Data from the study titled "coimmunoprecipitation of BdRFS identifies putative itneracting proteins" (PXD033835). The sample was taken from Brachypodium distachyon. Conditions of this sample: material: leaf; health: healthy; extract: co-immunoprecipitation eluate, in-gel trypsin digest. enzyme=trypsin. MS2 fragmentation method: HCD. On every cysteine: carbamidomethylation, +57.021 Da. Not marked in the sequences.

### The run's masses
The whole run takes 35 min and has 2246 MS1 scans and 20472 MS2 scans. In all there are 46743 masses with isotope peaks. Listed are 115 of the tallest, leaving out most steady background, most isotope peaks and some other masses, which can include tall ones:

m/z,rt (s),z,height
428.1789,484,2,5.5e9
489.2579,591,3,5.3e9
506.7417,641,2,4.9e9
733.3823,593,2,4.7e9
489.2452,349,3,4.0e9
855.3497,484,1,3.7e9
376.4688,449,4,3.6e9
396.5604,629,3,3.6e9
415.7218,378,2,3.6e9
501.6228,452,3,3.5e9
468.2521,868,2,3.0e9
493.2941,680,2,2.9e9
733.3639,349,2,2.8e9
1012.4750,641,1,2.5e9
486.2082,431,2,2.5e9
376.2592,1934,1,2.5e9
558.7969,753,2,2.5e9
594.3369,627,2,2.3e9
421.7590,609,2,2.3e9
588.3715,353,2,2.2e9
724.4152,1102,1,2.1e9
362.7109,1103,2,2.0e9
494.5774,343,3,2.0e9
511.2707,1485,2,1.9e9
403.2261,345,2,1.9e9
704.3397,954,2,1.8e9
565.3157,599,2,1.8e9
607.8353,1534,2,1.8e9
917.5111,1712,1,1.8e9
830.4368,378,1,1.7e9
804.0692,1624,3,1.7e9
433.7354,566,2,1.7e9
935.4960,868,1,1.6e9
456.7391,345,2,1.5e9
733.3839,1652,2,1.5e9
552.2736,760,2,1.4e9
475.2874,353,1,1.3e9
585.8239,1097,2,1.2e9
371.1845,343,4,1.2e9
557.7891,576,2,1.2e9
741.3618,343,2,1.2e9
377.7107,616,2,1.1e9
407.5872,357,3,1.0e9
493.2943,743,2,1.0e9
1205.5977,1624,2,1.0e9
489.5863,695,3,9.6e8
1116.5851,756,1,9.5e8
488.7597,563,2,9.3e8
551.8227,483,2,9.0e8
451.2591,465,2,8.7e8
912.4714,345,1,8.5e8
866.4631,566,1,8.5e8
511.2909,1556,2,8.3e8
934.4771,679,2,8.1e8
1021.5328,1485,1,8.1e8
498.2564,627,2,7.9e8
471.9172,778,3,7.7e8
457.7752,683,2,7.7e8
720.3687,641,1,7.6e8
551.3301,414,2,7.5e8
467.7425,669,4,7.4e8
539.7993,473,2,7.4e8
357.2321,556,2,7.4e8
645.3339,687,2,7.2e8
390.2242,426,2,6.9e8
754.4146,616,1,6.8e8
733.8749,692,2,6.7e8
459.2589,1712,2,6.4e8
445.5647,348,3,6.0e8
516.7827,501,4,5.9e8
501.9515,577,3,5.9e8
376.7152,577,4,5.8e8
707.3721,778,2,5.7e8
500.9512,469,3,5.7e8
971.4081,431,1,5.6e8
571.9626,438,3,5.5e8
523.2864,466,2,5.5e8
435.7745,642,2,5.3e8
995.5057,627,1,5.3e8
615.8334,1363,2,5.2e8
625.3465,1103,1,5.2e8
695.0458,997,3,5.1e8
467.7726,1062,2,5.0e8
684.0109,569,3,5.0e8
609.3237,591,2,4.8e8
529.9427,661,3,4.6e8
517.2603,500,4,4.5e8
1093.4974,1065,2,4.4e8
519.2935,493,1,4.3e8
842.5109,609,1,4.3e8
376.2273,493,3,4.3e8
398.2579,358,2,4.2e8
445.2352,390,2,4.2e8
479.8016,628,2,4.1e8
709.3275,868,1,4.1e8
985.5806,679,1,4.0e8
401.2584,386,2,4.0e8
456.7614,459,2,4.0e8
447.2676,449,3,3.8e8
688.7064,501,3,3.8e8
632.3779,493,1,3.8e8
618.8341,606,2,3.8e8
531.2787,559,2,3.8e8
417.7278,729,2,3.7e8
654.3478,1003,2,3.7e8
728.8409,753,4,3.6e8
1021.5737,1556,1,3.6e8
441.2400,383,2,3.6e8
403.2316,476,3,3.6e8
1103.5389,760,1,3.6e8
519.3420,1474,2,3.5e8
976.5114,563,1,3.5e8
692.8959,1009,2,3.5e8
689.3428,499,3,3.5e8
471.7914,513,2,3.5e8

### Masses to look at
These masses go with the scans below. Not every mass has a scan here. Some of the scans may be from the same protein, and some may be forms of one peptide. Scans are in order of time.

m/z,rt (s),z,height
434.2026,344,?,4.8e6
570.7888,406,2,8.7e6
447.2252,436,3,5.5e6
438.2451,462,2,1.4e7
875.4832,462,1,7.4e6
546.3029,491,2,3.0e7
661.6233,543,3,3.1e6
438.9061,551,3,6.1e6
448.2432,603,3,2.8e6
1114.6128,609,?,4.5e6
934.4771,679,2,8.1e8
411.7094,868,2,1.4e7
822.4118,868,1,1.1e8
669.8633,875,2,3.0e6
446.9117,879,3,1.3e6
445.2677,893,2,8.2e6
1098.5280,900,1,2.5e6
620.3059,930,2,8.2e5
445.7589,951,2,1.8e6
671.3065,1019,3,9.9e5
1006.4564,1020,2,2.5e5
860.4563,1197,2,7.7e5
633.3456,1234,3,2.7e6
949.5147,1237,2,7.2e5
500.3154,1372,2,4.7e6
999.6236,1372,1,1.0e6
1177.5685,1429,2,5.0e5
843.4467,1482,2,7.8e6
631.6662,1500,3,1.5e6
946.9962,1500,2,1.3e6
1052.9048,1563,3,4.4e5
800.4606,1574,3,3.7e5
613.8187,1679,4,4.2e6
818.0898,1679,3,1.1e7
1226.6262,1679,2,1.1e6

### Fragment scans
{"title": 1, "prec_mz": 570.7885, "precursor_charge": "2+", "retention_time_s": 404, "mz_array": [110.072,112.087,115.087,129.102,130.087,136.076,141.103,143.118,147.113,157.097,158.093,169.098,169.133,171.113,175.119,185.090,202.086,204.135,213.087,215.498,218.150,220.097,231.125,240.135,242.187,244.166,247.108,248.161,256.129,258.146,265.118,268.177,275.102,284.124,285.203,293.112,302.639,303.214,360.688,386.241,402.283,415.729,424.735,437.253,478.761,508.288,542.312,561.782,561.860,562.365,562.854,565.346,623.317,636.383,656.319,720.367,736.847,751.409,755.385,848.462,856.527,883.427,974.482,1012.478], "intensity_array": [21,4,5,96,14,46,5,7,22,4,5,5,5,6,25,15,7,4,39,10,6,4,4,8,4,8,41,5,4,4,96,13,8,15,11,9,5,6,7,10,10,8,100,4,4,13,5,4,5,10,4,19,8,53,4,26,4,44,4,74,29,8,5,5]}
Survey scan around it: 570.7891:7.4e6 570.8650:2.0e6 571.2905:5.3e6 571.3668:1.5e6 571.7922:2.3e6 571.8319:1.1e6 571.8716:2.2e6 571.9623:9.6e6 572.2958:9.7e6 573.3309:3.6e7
Identified fragments: nothing assigned
Potential peptides: unidentified

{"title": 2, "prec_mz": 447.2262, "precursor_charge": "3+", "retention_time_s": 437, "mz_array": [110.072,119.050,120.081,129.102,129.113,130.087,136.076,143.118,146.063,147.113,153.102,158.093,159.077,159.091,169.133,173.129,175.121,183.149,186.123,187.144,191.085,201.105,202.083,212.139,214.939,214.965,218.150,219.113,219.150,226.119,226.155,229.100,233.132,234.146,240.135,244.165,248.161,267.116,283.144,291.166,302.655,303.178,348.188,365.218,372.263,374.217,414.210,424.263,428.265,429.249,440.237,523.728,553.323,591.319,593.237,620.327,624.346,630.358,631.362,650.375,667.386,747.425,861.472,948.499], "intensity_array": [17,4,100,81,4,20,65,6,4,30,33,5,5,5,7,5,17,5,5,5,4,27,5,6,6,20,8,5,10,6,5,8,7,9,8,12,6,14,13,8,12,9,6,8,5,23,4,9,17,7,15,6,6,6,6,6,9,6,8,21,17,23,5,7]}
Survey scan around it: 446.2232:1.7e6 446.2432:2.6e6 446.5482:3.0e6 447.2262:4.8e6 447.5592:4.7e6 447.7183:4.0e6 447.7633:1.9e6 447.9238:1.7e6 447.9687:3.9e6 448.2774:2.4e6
Identified fragments: 110.072 is imm(H), 129.113 is imm(R), 136.076 is imm(Y), 158.093 is y1-NH3, 175.121 is y1, 201.105 is a2, 229.100 is b2, 303.178 is y3, 374.217 is y7^2, 440.237 is y4, 553.323 is y5, 593.237 is b5, 650.375 is y6, 747.425 is y7, 861.472 is y8, 948.499 is y9
Potential peptides:
  PMYSNPPIHGAR: 0.99
Protein: aspartate transaminase (LOC100831644, I1IDH8)

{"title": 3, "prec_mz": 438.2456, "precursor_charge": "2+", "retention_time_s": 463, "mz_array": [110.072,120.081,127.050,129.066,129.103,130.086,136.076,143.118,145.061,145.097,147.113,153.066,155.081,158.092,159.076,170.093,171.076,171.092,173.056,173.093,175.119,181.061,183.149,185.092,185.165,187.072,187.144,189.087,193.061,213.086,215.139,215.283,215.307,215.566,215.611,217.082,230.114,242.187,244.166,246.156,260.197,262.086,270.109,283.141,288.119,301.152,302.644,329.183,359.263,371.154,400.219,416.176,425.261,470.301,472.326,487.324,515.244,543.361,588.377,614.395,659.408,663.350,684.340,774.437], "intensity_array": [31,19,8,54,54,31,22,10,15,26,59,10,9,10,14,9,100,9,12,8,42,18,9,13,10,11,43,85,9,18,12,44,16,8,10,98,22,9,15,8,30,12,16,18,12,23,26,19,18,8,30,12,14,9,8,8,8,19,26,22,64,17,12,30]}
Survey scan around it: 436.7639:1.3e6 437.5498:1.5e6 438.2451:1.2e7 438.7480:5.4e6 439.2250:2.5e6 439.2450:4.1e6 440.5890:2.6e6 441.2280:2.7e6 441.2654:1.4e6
Identified fragments: 129.103 is y1-H2O, 130.086 is y1-NH3, 147.113 is y1, 189.087 is a2, 217.082 is b2, 242.187 is y2-H2O, 244.166 is y4^2, 260.197 is y2, 270.109 is b3-H2O, 283.141 is internal ATQ-H2O, 288.119 is b3, 301.152 is internal ATQ, 329.183 is internal TQV, 359.263 is y3, 371.154 is b4-H2O, 400.219 is internal ATQV, 416.176 is internal DATQ, 470.301 is y4-NH3, 487.324 is y4, 588.377 is y5, 659.408 is y6, 774.437 is y7
Potential peptides:
  TDATQVLK: 0.99
Protein: Ribulose bisphosphate carboxylase small subunit, chloroplastic (LOC100840557, I1IIT7)

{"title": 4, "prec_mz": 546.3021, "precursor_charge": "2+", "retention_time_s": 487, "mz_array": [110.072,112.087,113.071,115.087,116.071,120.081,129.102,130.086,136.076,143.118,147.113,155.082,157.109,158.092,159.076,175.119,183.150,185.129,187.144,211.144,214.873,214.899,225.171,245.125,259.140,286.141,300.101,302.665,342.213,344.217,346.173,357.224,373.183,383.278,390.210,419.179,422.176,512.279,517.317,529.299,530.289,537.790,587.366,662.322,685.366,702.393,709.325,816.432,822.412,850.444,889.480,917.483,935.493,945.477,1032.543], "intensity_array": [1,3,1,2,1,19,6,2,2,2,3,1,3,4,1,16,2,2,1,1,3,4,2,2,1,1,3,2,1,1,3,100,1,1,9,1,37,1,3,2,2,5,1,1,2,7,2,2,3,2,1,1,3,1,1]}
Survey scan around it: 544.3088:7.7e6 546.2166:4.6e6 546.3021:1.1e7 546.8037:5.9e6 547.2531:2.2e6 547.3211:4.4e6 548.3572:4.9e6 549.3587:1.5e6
Identified fragments: 112.087 is imm(R-NH3), 120.081 is imm(F), 157.109 is y1-H2O, 158.092 is y1-NH3, 175.119 is y1, 259.140 is y2-NH3, 373.183 is y3-NH3, 383.278 is b3, 390.210 is y3, 537.790 is precursor-NH3^2, 587.366 is b5, 685.366 is b6-NH3, 702.393 is b6, 709.325 is y6, 816.432 is b7, 822.412 is y7, 917.483 is b8, 935.493 is y8
Potential peptides:
  RIIGFDNTR: 0.99
Protein: Ribulose bisphosphate carboxylase small subunit, chloroplastic (LOC100840557, I1IIT7)

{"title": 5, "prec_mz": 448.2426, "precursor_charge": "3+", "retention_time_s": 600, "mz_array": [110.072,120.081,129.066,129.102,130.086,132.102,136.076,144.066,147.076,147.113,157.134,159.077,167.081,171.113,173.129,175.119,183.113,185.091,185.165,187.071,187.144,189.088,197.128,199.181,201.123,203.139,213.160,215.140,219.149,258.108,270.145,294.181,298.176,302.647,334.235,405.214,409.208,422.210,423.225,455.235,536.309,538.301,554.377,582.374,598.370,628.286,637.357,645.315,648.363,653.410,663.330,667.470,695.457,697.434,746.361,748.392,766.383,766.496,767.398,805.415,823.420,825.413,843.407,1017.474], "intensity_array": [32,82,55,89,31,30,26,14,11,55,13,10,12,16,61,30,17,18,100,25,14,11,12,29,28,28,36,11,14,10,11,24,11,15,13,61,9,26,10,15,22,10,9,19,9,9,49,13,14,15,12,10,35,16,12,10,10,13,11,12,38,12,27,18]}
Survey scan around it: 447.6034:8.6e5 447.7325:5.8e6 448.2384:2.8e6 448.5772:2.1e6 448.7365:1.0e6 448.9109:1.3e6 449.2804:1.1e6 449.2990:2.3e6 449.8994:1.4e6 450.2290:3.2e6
Identified fragments: 110.072 is imm(H), 129.102 is y1-H2O, 130.086 is y1-NH3, 147.113 is y1, 185.165 is a2, 213.160 is b2, 422.210 is y7^2, 455.235 is y4, 628.286 is y5-NH3, 645.315 is y5, 746.361 is y6, 843.407 is y7, 1017.474 is y9
Potential peptides:
  VLISSPTW(+3.99)GNHK: 0.90
Protein: aspartate transaminase (LOC100831644, I1IDH8)

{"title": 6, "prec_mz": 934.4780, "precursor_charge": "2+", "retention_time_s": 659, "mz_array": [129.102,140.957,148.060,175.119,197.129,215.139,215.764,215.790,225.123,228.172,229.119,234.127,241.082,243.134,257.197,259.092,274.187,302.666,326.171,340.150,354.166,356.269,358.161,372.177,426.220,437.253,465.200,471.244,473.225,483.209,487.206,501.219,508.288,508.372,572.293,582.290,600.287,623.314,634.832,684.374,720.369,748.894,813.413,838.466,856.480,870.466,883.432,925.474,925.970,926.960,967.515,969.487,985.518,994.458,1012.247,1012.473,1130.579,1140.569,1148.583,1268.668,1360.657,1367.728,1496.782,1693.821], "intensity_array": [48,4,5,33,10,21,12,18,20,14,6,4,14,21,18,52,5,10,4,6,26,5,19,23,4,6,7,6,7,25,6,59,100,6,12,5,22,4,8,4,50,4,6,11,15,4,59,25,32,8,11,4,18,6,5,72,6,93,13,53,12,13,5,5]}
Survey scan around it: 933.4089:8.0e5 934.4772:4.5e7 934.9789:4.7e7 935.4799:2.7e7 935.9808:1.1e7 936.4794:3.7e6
Identified fragments: 175.119 is y1, 215.139 is a2, 225.123 is b2-H2O, 228.172 is internal VK, 229.119 is internal EV, 241.082 is internal EE-H2O, 243.134 is b2, 257.197 is internal KK, 259.092 is internal EE, 274.187 is y2, 340.150 is internal EEV-H2O, 354.166 is b3-H2O, 358.161 is internal EEV, 372.177 is b3, 437.253 is y3, 471.244 is internal LEEV, 473.225 is a4, 483.209 is b4-H2O, 501.219 is b4, 508.288 is y4, 572.293 is a5, 600.287 is b5, 623.314 is y5, 634.832 is y10^2, 684.374 is y11^2, 720.369 is y6, 748.894 is y12^2, 813.413 is y13^2, 838.466 is b7-H2O, 856.480 is b7, 883.432 is y7, 925.474 is precursor-H2O^2, 925.970 is precursor-NH3^2, 967.515 is b8-H2O, 985.518 is b8, 994.458 is y8-H2O, 1012.473 is y8, 1130.579 is b9-H2O, 1140.569 is y9, 1148.583 is b9, 1268.668 is y10, 1360.657 is b11, 1367.728 is y11, 1496.782 is y12, 1693.821 is b14
Potential peptides:
  ELEEVKKEYPDAYVR: 0.99
Protein: Ribulose bisphosphate carboxylase small subunit, chloroplastic (LOC100840557, I1IIT7)

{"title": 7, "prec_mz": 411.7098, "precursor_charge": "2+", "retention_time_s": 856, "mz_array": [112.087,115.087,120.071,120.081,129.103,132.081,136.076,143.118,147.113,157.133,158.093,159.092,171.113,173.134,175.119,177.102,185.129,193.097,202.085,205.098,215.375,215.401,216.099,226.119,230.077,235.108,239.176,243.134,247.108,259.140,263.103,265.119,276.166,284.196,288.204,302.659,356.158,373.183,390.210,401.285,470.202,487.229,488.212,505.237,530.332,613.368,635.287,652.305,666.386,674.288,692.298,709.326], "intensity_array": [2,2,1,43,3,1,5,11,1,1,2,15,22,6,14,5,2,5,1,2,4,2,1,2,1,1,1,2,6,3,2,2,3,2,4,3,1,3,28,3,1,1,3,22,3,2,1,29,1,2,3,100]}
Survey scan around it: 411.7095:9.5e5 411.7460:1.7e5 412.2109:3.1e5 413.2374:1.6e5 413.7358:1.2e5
Relative to scan 4, this peptide measures about 269.18 Da lighter. Recurring here: that scan's y1, y3 and y6.
Identified fragments: 112.087 is imm(R-NH3), 120.081 is imm(F), 143.118 is a2, 158.093 is y1-NH3, 171.113 is b2, 175.119 is y1, 177.102 is internal GF-CO, 205.098 is internal GF, 216.099 is internal NT, 230.077 is internal DN, 235.108 is internal FD-CO, 259.140 is y2-NH3, 263.103 is internal FD, 276.166 is y2, 373.183 is y3-NH3, 390.210 is y3, 487.229 is y4-H2O, 488.212 is y4-NH3, 505.237 is y4, 652.305 is y5, 692.298 is y6-NH3, 709.326 is y6
Potential peptides:
  IGFDNTR: 0.99
Protein: Ribulose bisphosphate carboxylase small subunit, chloroplastic (LOC100840557, I1IIT7)

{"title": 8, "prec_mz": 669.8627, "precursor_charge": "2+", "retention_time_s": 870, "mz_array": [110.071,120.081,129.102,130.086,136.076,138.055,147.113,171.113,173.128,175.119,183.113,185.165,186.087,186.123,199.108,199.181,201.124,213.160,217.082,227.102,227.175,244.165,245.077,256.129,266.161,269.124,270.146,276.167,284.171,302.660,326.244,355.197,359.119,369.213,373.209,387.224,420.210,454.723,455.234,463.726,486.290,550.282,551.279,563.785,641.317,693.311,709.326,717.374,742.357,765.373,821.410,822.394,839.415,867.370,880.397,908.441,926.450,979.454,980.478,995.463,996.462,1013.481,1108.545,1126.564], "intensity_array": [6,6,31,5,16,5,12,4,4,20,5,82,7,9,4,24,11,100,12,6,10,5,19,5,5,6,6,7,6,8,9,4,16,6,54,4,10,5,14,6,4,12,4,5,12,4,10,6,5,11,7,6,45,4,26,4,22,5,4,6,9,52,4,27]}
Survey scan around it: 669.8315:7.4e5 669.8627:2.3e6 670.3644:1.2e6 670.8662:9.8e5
Compared with scan 5, the neutral mass is about 4.00 Da lighter. Shared peaks include that scan's b2, y1 and y4. Moved by the same mass, divided by the ion's charge: that scan's y5 to 641.317, y6 to 742.357, y7 to 839.415, y7^2 to 420.210, y9 to 1013.481.
Identified fragments: 110.071 is imm(H), 129.102 is y1-H2O, 130.086 is y1-NH3, 147.113 is y1, 171.113 is internal PT-CO, 173.128 is internal IS-CO, 183.113 is internal IS-H2O, 185.165 is a2, 199.108 is internal PT, 199.181 is internal LI-CO, 201.124 is internal IS, 213.160 is b2, 227.175 is internal LI, 266.161 is y2-H2O, 284.171 is y2, 326.244 is b3, 420.210 is y7^2, 454.723 is y8-H2O^2, 455.234 is y4, 463.726 is y8^2, 563.785 is y10^2, 641.317 is y5, 693.311 is internal PTWGNH, 742.357 is y6, 821.410 is y7-H2O, 822.394 is y7-NH3, 839.415 is y7, 908.441 is y8-H2O, 926.450 is y8, 995.463 is y9-H2O, 996.462 is y9-NH3, 1013.481 is y9, 1108.545 is y10-H2O, 1126.564 is y10
Potential peptides:
  VLISSPTWGNHK: 0.99
Protein: aspartate transaminase (LOC100831644, I1IDH8)

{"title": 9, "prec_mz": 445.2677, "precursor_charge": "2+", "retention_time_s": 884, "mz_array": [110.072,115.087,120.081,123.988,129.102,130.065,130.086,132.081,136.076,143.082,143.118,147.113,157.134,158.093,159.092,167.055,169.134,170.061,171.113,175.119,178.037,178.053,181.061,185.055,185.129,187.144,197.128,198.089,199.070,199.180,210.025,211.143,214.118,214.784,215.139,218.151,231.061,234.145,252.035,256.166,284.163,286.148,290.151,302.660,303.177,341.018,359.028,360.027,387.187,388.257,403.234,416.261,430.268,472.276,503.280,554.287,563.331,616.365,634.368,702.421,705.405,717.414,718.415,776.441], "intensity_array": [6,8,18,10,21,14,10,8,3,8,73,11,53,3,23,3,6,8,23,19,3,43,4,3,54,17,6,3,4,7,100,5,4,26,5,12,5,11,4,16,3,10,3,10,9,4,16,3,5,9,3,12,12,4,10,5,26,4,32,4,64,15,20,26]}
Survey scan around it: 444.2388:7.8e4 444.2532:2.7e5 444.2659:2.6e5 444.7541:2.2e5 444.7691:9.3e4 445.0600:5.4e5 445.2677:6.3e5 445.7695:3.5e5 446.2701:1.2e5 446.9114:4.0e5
Identified fragments: 120.081 is imm(F), 157.134 is a2, 158.093 is y1-NH3, 175.119 is y1, 185.129 is b2, 214.118 is internal AAA, 256.166 is b3, 286.148 is y2-NH3, 290.151 is internal AAF, 303.177 is y2, 403.234 is internal AAFI, 416.261 is y3, 563.331 is y4, 634.368 is y5, 705.405 is y6, 776.441 is y7
Potential peptides:
  LAAAFIQR: 0.99
Protein: aspartate transaminase (LOC100831644, I1IDH8)

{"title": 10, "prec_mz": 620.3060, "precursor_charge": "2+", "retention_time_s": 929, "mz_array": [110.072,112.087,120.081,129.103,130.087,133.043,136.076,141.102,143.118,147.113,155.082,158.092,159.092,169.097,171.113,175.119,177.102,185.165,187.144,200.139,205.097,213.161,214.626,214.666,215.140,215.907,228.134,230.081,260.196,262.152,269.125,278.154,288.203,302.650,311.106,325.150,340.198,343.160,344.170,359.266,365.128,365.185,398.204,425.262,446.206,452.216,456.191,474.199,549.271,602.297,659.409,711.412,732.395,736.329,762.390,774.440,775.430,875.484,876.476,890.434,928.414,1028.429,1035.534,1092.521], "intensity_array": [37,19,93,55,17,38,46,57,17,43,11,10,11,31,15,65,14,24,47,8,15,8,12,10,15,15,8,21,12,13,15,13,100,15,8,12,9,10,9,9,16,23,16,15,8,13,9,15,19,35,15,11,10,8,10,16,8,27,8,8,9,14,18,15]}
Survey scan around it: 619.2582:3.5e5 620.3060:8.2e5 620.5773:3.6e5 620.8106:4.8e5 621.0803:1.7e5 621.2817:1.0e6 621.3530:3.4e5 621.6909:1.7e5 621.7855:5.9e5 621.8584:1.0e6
Compared with scan 3, the neutral mass is about 364.12 Da heavier. Recurring here: scan 3's y1, y2, y3, y6 and y7.
Identified fragments: 120.081 is imm(F), 129.103 is y1-H2O, 130.087 is y1-NH3, 133.043 is imm(C(cam)), 147.113 is y1, 177.102 is a2, 205.097 is b2, 260.196 is y2, 359.266 is y3, 365.128 is b3, 659.409 is y6, 774.440 is y7, 875.484 is y8
Potential peptides:
  FGCTDATQVLK: 0.99
Protein: Ribulose bisphosphate carboxylase small subunit, chloroplastic (LOC100840557, I1IIT7)

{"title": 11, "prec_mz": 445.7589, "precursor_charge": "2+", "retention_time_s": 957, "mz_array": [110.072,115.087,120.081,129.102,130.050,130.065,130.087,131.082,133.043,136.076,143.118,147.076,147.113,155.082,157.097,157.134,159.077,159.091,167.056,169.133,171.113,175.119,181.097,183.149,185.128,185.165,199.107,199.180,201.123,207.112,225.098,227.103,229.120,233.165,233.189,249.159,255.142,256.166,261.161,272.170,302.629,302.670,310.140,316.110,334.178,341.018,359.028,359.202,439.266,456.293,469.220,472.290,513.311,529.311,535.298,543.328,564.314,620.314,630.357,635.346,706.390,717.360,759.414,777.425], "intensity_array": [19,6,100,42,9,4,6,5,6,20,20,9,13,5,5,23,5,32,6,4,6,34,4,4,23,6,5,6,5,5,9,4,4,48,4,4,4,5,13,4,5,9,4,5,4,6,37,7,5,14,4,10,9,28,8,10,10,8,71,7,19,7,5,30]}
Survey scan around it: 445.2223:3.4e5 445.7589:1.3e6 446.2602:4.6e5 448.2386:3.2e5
Relative to scan 9, the neutral mass is about 0.98 Da heavier. Recurring here: that scan's b2, b3 and y1. Moved by the same mass: scan 9's y4 to 564.314, y5 to 635.346, y6 to 706.390, y7 to 777.425.
Identified fragments: 120.081 is imm(F), 157.134 is a2, 175.119 is y1, 185.128 is b2, 256.166 is b3, 564.314 is y4, 635.346 is y5, 706.390 is y6, 777.425 is y7
Potential peptides:
  LAAAFIQ(+0.98)R: 0.85
  IFSSPLAR: 0.05
Different peptides fit this precursor.
Protein: aspartate transaminase (LOC100831644, I1IDH8)

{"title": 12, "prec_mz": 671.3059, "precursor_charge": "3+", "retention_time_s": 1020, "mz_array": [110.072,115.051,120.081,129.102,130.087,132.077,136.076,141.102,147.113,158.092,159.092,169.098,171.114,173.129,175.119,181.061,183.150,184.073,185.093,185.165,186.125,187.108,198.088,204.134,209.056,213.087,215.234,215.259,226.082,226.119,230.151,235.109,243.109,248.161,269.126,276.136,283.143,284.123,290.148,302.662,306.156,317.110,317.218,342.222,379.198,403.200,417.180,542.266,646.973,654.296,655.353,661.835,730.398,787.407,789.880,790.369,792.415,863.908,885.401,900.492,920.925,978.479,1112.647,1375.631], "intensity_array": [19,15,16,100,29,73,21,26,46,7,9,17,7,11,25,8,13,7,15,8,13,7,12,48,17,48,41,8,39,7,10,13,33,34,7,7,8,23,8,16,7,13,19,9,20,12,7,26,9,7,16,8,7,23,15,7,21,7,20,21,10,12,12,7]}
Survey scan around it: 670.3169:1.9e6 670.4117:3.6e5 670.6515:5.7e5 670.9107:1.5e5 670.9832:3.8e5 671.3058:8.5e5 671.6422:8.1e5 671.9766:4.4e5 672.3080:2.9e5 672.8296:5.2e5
Identified fragments: 110.072 is imm(H), 129.102 is y1-H2O, 130.087 is y1-NH3, 136.076 is imm(Y), 147.113 is y1, 159.092 is imm(W), 226.082 is b2-NH3, 230.151 is y2-H2O, 243.109 is b2, 248.161 is y2, 317.110 is internal SDN, 379.198 is y3, 542.266 is y4, 655.353 is y5, 661.835 is y10^2, 792.415 is y6, 885.401 is y14^2, 978.479 is y7
Potential peptides:
  NQSDNMTDKWHIYMTK: 0.99
Protein: aspartate transaminase (LOC100831644, I1IDH8)

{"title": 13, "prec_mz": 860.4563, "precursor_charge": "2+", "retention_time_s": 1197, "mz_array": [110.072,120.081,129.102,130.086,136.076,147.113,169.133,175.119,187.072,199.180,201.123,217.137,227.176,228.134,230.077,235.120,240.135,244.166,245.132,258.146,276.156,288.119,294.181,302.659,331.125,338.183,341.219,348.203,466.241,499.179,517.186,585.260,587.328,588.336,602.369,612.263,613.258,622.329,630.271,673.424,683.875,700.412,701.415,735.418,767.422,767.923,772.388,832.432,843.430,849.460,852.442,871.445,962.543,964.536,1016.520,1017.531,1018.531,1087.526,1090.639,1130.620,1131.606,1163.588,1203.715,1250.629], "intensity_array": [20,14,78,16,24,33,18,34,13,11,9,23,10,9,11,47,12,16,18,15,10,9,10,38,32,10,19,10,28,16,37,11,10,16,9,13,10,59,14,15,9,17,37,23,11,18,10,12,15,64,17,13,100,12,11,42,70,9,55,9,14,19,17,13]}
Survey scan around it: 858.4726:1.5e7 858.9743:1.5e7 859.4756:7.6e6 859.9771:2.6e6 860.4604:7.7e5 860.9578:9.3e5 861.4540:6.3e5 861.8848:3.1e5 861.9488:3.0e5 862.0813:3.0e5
Identified fragments: 136.076 is imm(Y), 175.119 is y1, 187.072 is b2, 228.134 is internal LN, 230.077 is internal ND, 288.119 is b3, 331.125 is internal DTN, 338.183 is y2, 341.219 is internal LNL, 466.241 is y4, 499.179 is b5-H2O, 517.186 is b5, 602.369 is y11^2, 612.263 is b6-H2O, 622.329 is y6, 630.271 is b6, 735.418 is y7, 767.422 is y14^2, 767.923 is y14^2 M+1, 832.432 is y8-NH3, 849.460 is y8, 871.445 is b8, 962.543 is y9, 1090.639 is y10, 1203.715 is y11
Potential peptides:
  ADTNDLKLNLGVGAYR: 0.99
Protein: aspartate transaminase (LOC100831644, I1IDH8)

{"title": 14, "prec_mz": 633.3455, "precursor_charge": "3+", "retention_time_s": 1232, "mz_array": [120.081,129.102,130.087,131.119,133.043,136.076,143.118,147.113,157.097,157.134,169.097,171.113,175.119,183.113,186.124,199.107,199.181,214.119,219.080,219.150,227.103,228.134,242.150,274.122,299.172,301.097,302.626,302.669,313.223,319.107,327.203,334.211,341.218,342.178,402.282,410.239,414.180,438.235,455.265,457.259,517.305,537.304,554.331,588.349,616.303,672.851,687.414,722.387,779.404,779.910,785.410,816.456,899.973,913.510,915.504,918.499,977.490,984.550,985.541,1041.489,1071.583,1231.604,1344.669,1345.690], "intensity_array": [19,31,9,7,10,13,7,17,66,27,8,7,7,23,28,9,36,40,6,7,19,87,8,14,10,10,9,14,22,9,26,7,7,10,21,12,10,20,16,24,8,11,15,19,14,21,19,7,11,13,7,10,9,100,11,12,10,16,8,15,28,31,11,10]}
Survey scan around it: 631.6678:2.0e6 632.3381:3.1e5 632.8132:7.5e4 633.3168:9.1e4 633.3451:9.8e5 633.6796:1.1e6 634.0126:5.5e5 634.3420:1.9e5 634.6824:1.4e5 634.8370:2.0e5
Identified fragments: 129.102 is a2, 130.087 is y1-NH3, 133.043 is imm(C(cam)), 143.118 is internal VA-CO, 147.113 is y1, 157.097 is b2, 169.097 is internal AP, 171.113 is internal VA, 186.124 is internal NV-CO, 199.107 is internal PE-CO, 214.119 is internal NV, 227.103 is internal PE, 228.134 is b3, 242.150 is internal GAI, 274.122 is internal IC, 299.172 is internal AIN, 301.097 is internal CSA-H2O, 313.223 is a4, 319.107 is internal CSA, 327.203 is internal INV, 341.218 is b4, 402.282 is y3, 438.235 is b5-NH3, 455.265 is b5, 457.259 is y8^2, 517.305 is y4, 537.304 is b6-NH3, 554.331 is b6, 588.349 is y5, 616.303 is y11^2, 672.851 is y12^2, 687.414 is y6, 722.387 is y13^2, 779.404 is y14^2, 779.910 is y14^2 M+1, 816.456 is y7, 899.973 is y17^2, 913.510 is y8, 984.550 is y9, 1071.583 is y10, 1231.604 is y11
Potential peptides:
  VGAINVICSAPEVADRVK: 0.99
Protein: aspartate transaminase (LOC100831644, I1IDH8)

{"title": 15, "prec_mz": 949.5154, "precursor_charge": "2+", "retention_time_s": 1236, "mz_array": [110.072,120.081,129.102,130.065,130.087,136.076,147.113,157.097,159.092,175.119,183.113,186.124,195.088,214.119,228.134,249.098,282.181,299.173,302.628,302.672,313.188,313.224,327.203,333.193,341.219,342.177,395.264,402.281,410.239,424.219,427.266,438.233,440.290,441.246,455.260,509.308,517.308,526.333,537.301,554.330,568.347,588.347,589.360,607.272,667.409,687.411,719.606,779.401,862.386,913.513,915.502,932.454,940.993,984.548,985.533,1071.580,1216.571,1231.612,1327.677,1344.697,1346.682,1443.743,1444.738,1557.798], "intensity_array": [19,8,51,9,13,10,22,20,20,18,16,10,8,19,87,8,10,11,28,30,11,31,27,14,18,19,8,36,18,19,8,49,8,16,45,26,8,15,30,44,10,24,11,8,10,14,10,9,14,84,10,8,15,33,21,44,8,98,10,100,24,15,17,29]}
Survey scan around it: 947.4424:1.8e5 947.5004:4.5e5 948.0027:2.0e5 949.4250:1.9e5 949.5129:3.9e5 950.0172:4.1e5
Same neutral mass as scan 14, at another charge and at about the same time. Shared peaks include scan 14's y4, y5, y6, y8, y9, y10, y11 and y14^2.
Identified fragments: 129.102 is a2, 130.087 is y1-NH3, 147.113 is y1, 157.097 is b2, 186.124 is internal NV-CO, 214.119 is internal NV, 228.134 is b3, 299.173 is internal AIN, 313.224 is a4, 327.203 is internal INV, 341.219 is b4, 402.281 is y3, 427.266 is a5, 438.233 is b5-NH3, 440.290 is internal INVI, 455.260 is b5, 517.308 is y4, 526.333 is a6, 537.301 is b6-NH3, 554.330 is b6, 588.347 is y5, 667.409 is b7, 687.411 is y6, 779.401 is y14^2, 913.513 is y8, 940.993 is precursor-NH3^2, 984.548 is y9, 1071.580 is y10, 1231.612 is y11, 1327.677 is y12-NH3, 1344.697 is y12, 1443.743 is y13, 1444.738 is y13 M+1, 1557.798 is y14
Potential peptides:
  VGAINVICSAPEVADRVK: 0.99
Protein: aspartate transaminase (LOC100831644, I1IDH8)

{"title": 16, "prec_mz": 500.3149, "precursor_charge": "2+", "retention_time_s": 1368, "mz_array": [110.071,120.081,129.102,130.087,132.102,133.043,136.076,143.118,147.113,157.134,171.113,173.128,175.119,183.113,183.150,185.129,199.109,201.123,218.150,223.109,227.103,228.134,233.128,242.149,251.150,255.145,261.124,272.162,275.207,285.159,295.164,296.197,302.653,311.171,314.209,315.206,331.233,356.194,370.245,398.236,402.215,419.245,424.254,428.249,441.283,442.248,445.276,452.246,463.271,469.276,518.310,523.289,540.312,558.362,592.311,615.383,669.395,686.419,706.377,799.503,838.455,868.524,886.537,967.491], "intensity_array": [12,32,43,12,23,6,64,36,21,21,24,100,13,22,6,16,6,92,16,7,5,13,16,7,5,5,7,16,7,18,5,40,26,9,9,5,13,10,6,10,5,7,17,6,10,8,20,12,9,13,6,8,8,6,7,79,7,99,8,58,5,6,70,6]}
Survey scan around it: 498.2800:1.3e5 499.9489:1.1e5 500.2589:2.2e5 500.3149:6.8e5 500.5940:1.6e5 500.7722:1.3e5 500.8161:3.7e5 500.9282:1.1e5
Identified fragments: 129.102 is y1-H2O, 130.087 is y1-NH3, 143.118 is internal GL-CO, 147.113 is y1, 157.134 is internal LA-CO, 171.113 is internal GL, 173.128 is a2, 183.113 is b2-H2O, 185.129 is internal LA, 201.123 is b2, 218.150 is y2, 228.134 is internal LN, 242.149 is internal LAG, 272.162 is internal SLA, 296.197 is b3-H2O, 314.209 is b3, 331.233 is y3, 356.194 is internal AGLN, 424.254 is b5-H2O, 428.249 is y4-NH3, 445.276 is y4, 558.362 is y5, 615.383 is y6, 669.395 is b7, 686.419 is y7, 799.503 is y8, 868.524 is y9-H2O, 886.537 is y9
Potential peptides:
  ISLAGLNLAK: 0.99
Protein: aspartate transaminase (LOC100831644, I1IDH8)

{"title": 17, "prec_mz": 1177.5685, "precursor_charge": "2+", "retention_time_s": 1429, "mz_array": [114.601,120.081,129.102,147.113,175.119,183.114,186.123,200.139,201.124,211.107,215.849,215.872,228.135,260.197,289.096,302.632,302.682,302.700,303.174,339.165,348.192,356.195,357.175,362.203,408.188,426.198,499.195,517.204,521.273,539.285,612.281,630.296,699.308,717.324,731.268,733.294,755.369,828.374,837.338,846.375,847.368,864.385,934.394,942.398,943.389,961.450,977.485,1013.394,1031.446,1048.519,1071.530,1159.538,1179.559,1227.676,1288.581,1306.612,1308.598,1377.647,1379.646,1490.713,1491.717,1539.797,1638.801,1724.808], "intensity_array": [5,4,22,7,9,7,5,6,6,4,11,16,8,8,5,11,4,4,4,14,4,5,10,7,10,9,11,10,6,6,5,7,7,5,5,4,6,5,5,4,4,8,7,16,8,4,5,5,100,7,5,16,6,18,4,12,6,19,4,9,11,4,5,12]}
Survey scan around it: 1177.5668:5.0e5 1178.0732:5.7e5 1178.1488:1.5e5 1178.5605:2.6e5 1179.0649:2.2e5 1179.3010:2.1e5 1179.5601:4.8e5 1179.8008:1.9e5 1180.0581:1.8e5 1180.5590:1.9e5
Identified fragments: 120.081 is imm(F), 186.123 is internal GK, 200.139 is y2-H2O, 201.124 is a2, 211.107 is b2-H2O, 228.135 is internal VQ, 289.096 is internal QC, 339.165 is b3-H2O, 348.192 is internal ISF, 357.175 is b3, 362.203 is y4, 499.195 is b4-H2O, 517.204 is b4, 612.281 is b5-H2O, 630.296 is b5, 699.308 is b6-H2O, 717.324 is b6, 837.338 is y8, 846.375 is b7-H2O, 847.368 is b7-NH3, 864.385 is b7, 934.394 is y9, 977.485 is b8, 1031.446 is y10, 1048.519 is b9, 1159.538 is y11, 1288.581 is y12-H2O, 1306.612 is y12, 1377.647 is y13, 1490.713 is y14, 1491.717 is y14 M+1, 1724.808 is y16
Potential peptides:
  Q(+0.98)VQCISFIAFKPPGCEESGKA: 0.95
Protein: Ribulose bisphosphate carboxylase small subunit, chloroplastic (LOC100840557, I1IIT7)

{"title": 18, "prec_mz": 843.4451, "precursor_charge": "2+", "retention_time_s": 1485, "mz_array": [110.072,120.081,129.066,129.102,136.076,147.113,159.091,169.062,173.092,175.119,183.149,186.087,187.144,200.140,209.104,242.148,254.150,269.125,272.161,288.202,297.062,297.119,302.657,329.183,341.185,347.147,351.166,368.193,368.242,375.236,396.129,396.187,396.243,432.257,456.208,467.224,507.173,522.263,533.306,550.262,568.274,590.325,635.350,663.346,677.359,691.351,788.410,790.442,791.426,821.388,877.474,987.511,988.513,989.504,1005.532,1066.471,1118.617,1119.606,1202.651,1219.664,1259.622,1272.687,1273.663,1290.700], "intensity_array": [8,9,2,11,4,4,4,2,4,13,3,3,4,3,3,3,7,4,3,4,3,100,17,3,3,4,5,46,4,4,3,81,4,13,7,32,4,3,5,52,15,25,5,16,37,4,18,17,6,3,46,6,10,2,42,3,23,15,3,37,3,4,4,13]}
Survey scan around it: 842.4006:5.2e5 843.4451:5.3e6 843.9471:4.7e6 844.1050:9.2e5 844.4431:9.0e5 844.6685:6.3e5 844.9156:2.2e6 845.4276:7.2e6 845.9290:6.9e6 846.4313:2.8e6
Identified fragments: 169.062 is b2, 173.092 is internal AT, 175.119 is y1, 186.087 is internal GQ, 242.148 is internal LQ, 254.150 is internal VAT-H2O, 269.125 is a3, 272.161 is internal VAT, 288.202 is y2, 297.119 is b3, 329.183 is internal LQS, 368.193 is a4, 375.236 is y3, 396.187 is b4, 432.257 is y4, 467.224 is b5, 533.306 is y5, 550.262 is b6-H2O, 568.274 is b6, 590.325 is y6, 663.346 is b7-H2O, 677.359 is y7, 790.442 is y8, 877.474 is y9, 988.513 is y10-NH3, 1005.532 is y10, 1118.617 is y11, 1219.664 is y12, 1272.687 is y13-H2O, 1273.663 is y13-NH3, 1290.700 is y13
Potential peptides:
  (-17.03)-QGQVATLQSLSGTGSLR: 0.99
Protein: aspartate transaminase (LOC100831644, I1IDH8)

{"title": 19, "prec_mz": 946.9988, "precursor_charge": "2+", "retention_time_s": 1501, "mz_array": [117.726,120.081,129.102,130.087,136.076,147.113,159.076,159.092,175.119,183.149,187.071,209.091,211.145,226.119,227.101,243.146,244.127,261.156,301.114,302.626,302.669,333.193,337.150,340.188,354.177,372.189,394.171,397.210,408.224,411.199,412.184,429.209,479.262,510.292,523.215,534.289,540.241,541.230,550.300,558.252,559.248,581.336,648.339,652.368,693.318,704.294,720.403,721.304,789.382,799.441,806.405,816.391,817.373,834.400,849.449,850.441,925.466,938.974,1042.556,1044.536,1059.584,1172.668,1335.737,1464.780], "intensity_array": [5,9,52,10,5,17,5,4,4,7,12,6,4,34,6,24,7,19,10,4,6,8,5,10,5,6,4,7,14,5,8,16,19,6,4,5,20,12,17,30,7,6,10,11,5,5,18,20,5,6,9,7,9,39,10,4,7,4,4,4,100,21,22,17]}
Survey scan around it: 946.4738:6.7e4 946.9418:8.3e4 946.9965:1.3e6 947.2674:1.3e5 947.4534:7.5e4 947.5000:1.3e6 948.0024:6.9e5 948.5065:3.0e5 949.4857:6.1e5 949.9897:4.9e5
Identified fragments: 120.081 is imm(F), 129.102 is y1-H2O, 130.087 is y1-NH3, 136.076 is imm(Y), 147.113 is y1, 159.076 is a2, 183.149 is internal LP-CO, 187.071 is b2, 211.145 is internal LP, 243.146 is y2-H2O, 244.127 is y2-NH3, 261.156 is y2, 301.114 is b3, 340.188 is internal PIE, 354.177 is internal ENK-H2O, 372.189 is internal ENK, 397.210 is internal PIEG, 408.224 is y3, 411.199 is b4-H2O, 412.184 is b4-NH3, 429.209 is b4, 479.262 is y4, 510.292 is internal PIEGL, 534.289 is internal KEYL, 540.241 is b5-H2O, 541.230 is b5-NH3, 550.300 is y5, 558.252 is b5, 704.294 is b6-NH3, 720.403 is y7, 806.405 is a7, 816.391 is b7-H2O, 817.373 is b7-NH3, 834.400 is b7, 849.449 is y8, 1042.556 is y10-NH3, 1044.536 is b9, 1059.584 is y10, 1172.668 is y11, 1335.737 is y12, 1464.780 is y13
Potential peptides:
  GENKEYLPIEGLAAFNK: 0.99
Protein: aspartate transaminase (LOC100831644, I1IDH8)

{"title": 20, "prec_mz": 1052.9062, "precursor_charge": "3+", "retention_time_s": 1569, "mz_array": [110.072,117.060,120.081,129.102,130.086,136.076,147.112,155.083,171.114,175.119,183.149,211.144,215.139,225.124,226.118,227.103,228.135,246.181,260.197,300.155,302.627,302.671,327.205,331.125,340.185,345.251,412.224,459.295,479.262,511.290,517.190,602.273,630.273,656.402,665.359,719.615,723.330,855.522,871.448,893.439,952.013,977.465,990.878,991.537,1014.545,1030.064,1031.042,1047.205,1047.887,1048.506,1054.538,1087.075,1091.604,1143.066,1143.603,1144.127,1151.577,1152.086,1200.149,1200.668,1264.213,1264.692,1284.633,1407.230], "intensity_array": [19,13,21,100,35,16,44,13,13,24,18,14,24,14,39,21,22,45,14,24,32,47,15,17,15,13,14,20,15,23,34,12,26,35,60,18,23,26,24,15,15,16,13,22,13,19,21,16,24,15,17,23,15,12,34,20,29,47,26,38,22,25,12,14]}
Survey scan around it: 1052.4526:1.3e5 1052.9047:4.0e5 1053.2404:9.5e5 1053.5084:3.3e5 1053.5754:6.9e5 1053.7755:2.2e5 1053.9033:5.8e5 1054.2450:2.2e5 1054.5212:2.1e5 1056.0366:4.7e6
Relative to scan 13, the neutral mass is about 1436.80 Da heavier. The peaks in common include that scan's b5, b6 and b8.
Identified fragments: 129.102 is y1-H2O, 130.086 is y1-NH3, 136.076 is imm(Y), 147.112 is y1, 228.135 is internal VGA, 246.181 is y2, 327.205 is internal VLN, 331.125 is internal DTN, 345.251 is y3, 459.295 is y4, 511.290 is internal PSVLN, 517.190 is b5, 602.273 is a6, 630.273 is b6, 855.522 is y8, 871.448 is b8, 952.013 is y17^2, 990.878 is y27^3, 1030.064 is y19^2, 1143.066 is b21-NH3^2, 1151.577 is b21^2, 1152.086 is b21^2 M+1, 1200.149 is y22^2, 1264.213 is y23^2, 1284.633 is b24-NH3^2
Potential peptides:
  ADTNDLKLNLGVGAYRTEELQPSVLNVVK: 0.90
Protein: aspartate transaminase (LOC100831644, I1IDH8)

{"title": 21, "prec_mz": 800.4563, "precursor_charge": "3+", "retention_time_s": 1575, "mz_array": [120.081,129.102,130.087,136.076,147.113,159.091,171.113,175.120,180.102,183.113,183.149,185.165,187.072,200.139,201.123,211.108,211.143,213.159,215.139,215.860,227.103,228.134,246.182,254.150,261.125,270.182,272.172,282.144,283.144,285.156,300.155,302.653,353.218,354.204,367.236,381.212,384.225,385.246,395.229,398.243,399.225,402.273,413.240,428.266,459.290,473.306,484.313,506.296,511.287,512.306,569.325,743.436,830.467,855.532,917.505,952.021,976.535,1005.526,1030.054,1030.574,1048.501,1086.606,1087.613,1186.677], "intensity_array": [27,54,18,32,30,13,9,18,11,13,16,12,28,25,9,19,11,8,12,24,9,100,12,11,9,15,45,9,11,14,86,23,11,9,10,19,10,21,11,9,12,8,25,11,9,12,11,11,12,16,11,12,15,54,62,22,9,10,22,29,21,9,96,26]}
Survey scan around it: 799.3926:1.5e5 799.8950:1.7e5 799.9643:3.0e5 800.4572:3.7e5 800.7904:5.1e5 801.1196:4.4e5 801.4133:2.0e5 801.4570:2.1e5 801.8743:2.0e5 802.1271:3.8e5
Relative to scan 20, the neutral mass is about 757.35 Da lighter. Recurring here: that scan's y1, y2, y4, y8, y17^2 and y19^2.
Identified fragments: 129.102 is y1-H2O, 130.087 is y1-NH3, 136.076 is imm(Y), 147.113 is y1, 200.139 is a2, 211.108 is b2-NH3, 228.134 is b2, 246.182 is y2, 270.182 is internal LGV, 285.156 is internal NLG, 381.212 is b4-NH3, 384.225 is internal NLGV, 398.243 is b4, 428.266 is y8^2, 459.290 is y4, 511.287 is internal PSVLN, 855.532 is y8, 952.021 is y17^2, 1030.054 is y19^2, 1086.606 is y20^2
Potential peptides:
  LNLGVGAYRTEELQPSVLNVVK: 0.90
Protein: aspartate transaminase (LOC100831644, I1IDH8)

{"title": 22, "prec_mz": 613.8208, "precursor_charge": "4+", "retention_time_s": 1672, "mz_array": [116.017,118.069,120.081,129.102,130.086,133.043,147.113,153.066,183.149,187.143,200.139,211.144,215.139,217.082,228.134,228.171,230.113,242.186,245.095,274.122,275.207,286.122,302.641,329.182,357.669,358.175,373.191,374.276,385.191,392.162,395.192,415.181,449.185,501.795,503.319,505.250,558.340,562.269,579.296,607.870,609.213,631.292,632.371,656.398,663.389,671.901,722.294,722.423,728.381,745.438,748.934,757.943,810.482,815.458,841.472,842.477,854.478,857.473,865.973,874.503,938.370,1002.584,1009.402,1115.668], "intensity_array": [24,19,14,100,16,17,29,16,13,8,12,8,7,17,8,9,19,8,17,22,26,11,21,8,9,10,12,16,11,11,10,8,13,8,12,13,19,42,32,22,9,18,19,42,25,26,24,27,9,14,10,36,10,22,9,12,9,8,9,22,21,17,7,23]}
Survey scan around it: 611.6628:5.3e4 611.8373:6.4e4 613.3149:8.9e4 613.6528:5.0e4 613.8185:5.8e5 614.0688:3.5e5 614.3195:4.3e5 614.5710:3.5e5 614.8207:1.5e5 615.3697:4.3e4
Identified fragments: 120.081 is imm(F), 129.102 is y1-H2O, 130.086 is y1-NH3, 133.043 is imm(C(cam)), 147.113 is y1, 183.149 is a2, 200.139 is internal QV-CO, 211.144 is b2, 217.082 is internal TD, 228.134 is internal QV, 228.171 is internal VK, 230.113 is internal TQ, 242.186 is internal LK, 245.095 is internal PM(+15.99), 275.207 is y2, 329.182 is internal TQV, 358.175 is b3, 374.276 is y3, 392.162 is internal PM(+15.99)F, 449.185 is internal PM(+15.99)FG, 501.795 is y8^2, 503.319 is y4, 505.250 is b4, 558.340 is y9^2, 562.269 is b5, 607.870 is y10^2, 609.213 is internal PM(+15.99)FGC, 663.389 is y11-NH3^2, 671.901 is y11^2, 722.294 is b6, 722.423 is y12^2, 745.438 is y6, 748.934 is y13-H2O^2, 757.943 is y13^2, 815.458 is y14^2, 865.973 is y15^2, 938.370 is b8, 1002.584 is y8, 1009.402 is b9, 1115.668 is y9
Potential peptides:
  LPM(+15.99)FGCTDATQVLKELEEVKK: 0.98
Protein: Ribulose bisphosphate carboxylase small subunit, chloroplastic (LOC100840557, I1IIT7)

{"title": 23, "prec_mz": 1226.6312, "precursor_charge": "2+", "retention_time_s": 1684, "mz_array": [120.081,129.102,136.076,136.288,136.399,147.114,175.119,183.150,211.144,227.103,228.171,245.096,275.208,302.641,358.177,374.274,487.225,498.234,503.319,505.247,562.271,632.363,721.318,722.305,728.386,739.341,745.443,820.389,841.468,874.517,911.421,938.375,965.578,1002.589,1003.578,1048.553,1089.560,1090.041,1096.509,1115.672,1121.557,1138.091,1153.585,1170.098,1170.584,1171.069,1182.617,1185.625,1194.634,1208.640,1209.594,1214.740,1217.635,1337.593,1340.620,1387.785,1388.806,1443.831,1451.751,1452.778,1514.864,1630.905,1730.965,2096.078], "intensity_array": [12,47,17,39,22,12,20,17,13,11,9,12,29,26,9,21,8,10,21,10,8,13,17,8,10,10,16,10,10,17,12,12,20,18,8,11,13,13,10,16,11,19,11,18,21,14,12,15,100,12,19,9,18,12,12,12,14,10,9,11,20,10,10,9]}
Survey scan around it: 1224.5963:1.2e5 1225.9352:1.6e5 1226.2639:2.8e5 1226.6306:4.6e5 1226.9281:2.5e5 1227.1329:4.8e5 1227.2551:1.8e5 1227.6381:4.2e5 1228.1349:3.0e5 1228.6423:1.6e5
Same neutral mass as scan 22, in a different charge state and at about the same time. The peaks in common include scan 22's b8, y1, y2, y3, y4, y6, y8 and y9.
Identified fragments: 120.081 is imm(F), 129.102 is y1-H2O, 147.114 is y1, 183.150 is a2, 211.144 is b2, 275.208 is y2, 358.177 is b3, 374.274 is y3, 503.319 is y4, 505.247 is b4, 562.271 is b5, 632.363 is y5, 722.305 is b6, 745.443 is y6, 938.375 is b8, 1002.589 is y8, 1089.560 is y19-CH4SO^2, 1115.672 is y9, 1121.557 is y19^2, 1138.091 is y20-CH4SO^2, 1153.585 is b20^2, 1170.098 is y20^2, 1194.634 is precursor-CH4SO^2, 1214.740 is y10, 1217.635 is precursor-H2O^2, 1337.593 is b12, 1443.831 is y12, 1514.864 is y13, 1730.965 is y15
Potential peptides:
  LPM(+15.99)FGCTDATQVLKELEEVKK: 0.99
Protein: Ribulose bisphosphate carboxylase small subunit, chloroplastic (LOC100840557, I1IIT7)
Likely co-fragmented peptide: RPEDIGAGDQGIMFGYATDETPELM(+15.99)PLSHVLATK (3+), giving 498.234 is b4, 911.421 is b9, 965.578 is y9, 1096.509 is b11, 1209.594 is b12, 1340.620 is b13

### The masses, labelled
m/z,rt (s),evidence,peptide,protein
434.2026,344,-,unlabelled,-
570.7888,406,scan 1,unlabelled,-
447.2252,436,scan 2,PMYSNPPIHGAR,aspartate transaminase (I1IDH8)
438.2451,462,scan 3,TDATQVLK,"Ribulose bisphosphate carboxylase small subunit, chloroplastic (I1IIT7)"
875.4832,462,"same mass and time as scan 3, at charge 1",TDATQVLK,"Ribulose bisphosphate carboxylase small subunit, chloroplastic (I1IIT7)"
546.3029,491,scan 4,RIIGFDNTR,"Ribulose bisphosphate carboxylase small subunit, chloroplastic (I1IIT7)"
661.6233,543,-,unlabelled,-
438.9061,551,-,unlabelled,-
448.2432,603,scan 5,VLISSPTW(+3.99)GNHK,aspartate transaminase (I1IDH8)
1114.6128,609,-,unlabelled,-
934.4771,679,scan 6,ELEEVKKEYPDAYVR,"Ribulose bisphosphate carboxylase small subunit, chloroplastic (I1IIT7)"
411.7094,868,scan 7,IGFDNTR,"Ribulose bisphosphate carboxylase small subunit, chloroplastic (I1IIT7)"
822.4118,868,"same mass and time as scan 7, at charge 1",IGFDNTR,"Ribulose bisphosphate carboxylase small subunit, chloroplastic (I1IIT7)"
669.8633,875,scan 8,VLISSPTWGNHK,aspartate transaminase (I1IDH8)
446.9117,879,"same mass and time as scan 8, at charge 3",VLISSPTWGNHK,aspartate transaminase (I1IDH8)
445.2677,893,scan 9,LAAAFIQR,aspartate transaminase (I1IDH8)
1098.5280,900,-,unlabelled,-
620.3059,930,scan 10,FGCTDATQVLK,"Ribulose bisphosphate carboxylase small subunit, chloroplastic (I1IIT7)"
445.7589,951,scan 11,LAAAFIQ(+0.98)R,aspartate transaminase (I1IDH8)
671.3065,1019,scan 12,NQSDNMTDKWHIYMTK,aspartate transaminase (I1IDH8)
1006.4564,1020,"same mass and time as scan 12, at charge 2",NQSDNMTDKWHIYMTK,aspartate transaminase (I1IDH8)
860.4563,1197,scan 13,ADTNDLKLNLGVGAYR,aspartate transaminase (I1IDH8)
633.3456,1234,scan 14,VGAINVICSAPEVADRVK,aspartate transaminase (I1IDH8)
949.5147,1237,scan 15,VGAINVICSAPEVADRVK,aspartate transaminase (I1IDH8)
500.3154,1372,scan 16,ISLAGLNLAK,aspartate transaminase (I1IDH8)
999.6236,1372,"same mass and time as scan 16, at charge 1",ISLAGLNLAK,aspartate transaminase (I1IDH8)
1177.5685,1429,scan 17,Q(+0.98)VQCISFIAFKPPGCEESGKA,"Ribulose bisphosphate carboxylase small subunit, chloroplastic (I1IIT7)"
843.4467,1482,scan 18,(-17.03)-QGQVATLQSLSGTGSLR,aspartate transaminase (I1IDH8)
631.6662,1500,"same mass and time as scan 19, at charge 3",GENKEYLPIEGLAAFNK,aspartate transaminase (I1IDH8)
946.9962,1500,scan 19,GENKEYLPIEGLAAFNK,aspartate transaminase (I1IDH8)
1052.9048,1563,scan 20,ADTNDLKLNLGVGAYRTEELQPSVLNVVK,aspartate transaminase (I1IDH8)
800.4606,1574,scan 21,LNLGVGAYRTEELQPSVLNVVK,aspartate transaminase (I1IDH8)
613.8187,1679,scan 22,LPM(+15.99)FGCTDATQVLKELEEVKK,"Ribulose bisphosphate carboxylase small subunit, chloroplastic (I1IIT7)"
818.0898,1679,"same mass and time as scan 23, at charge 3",LPM(+15.99)FGCTDATQVLKELEEVKK,"Ribulose bisphosphate carboxylase small subunit, chloroplastic (I1IIT7)"
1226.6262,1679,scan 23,LPM(+15.99)FGCTDATQVLKELEEVKK,"Ribulose bisphosphate carboxylase small subunit, chloroplastic (I1IIT7)"

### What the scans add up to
- Scans 2, 5, 8, 9, 11, 12, 13, 14, 15, 16, 18, 19, 20 and 21: 11 peptides of aspartate transaminase (LOC100831644, I1IDH8). These scans cover residues 75-103, 113-129, 145-169, 176-187, 309-326, 335-346, 411-426 and 430-439 of its 455 residues.
- Scans 3, 4, 6, 7, 10, 17, 22 and 23: 7 peptides of Ribulose bisphosphate carboxylase small subunit, chloroplastic (LOC100840557, I1IIT7). These scans cover residues 118-175 of its 175 residues.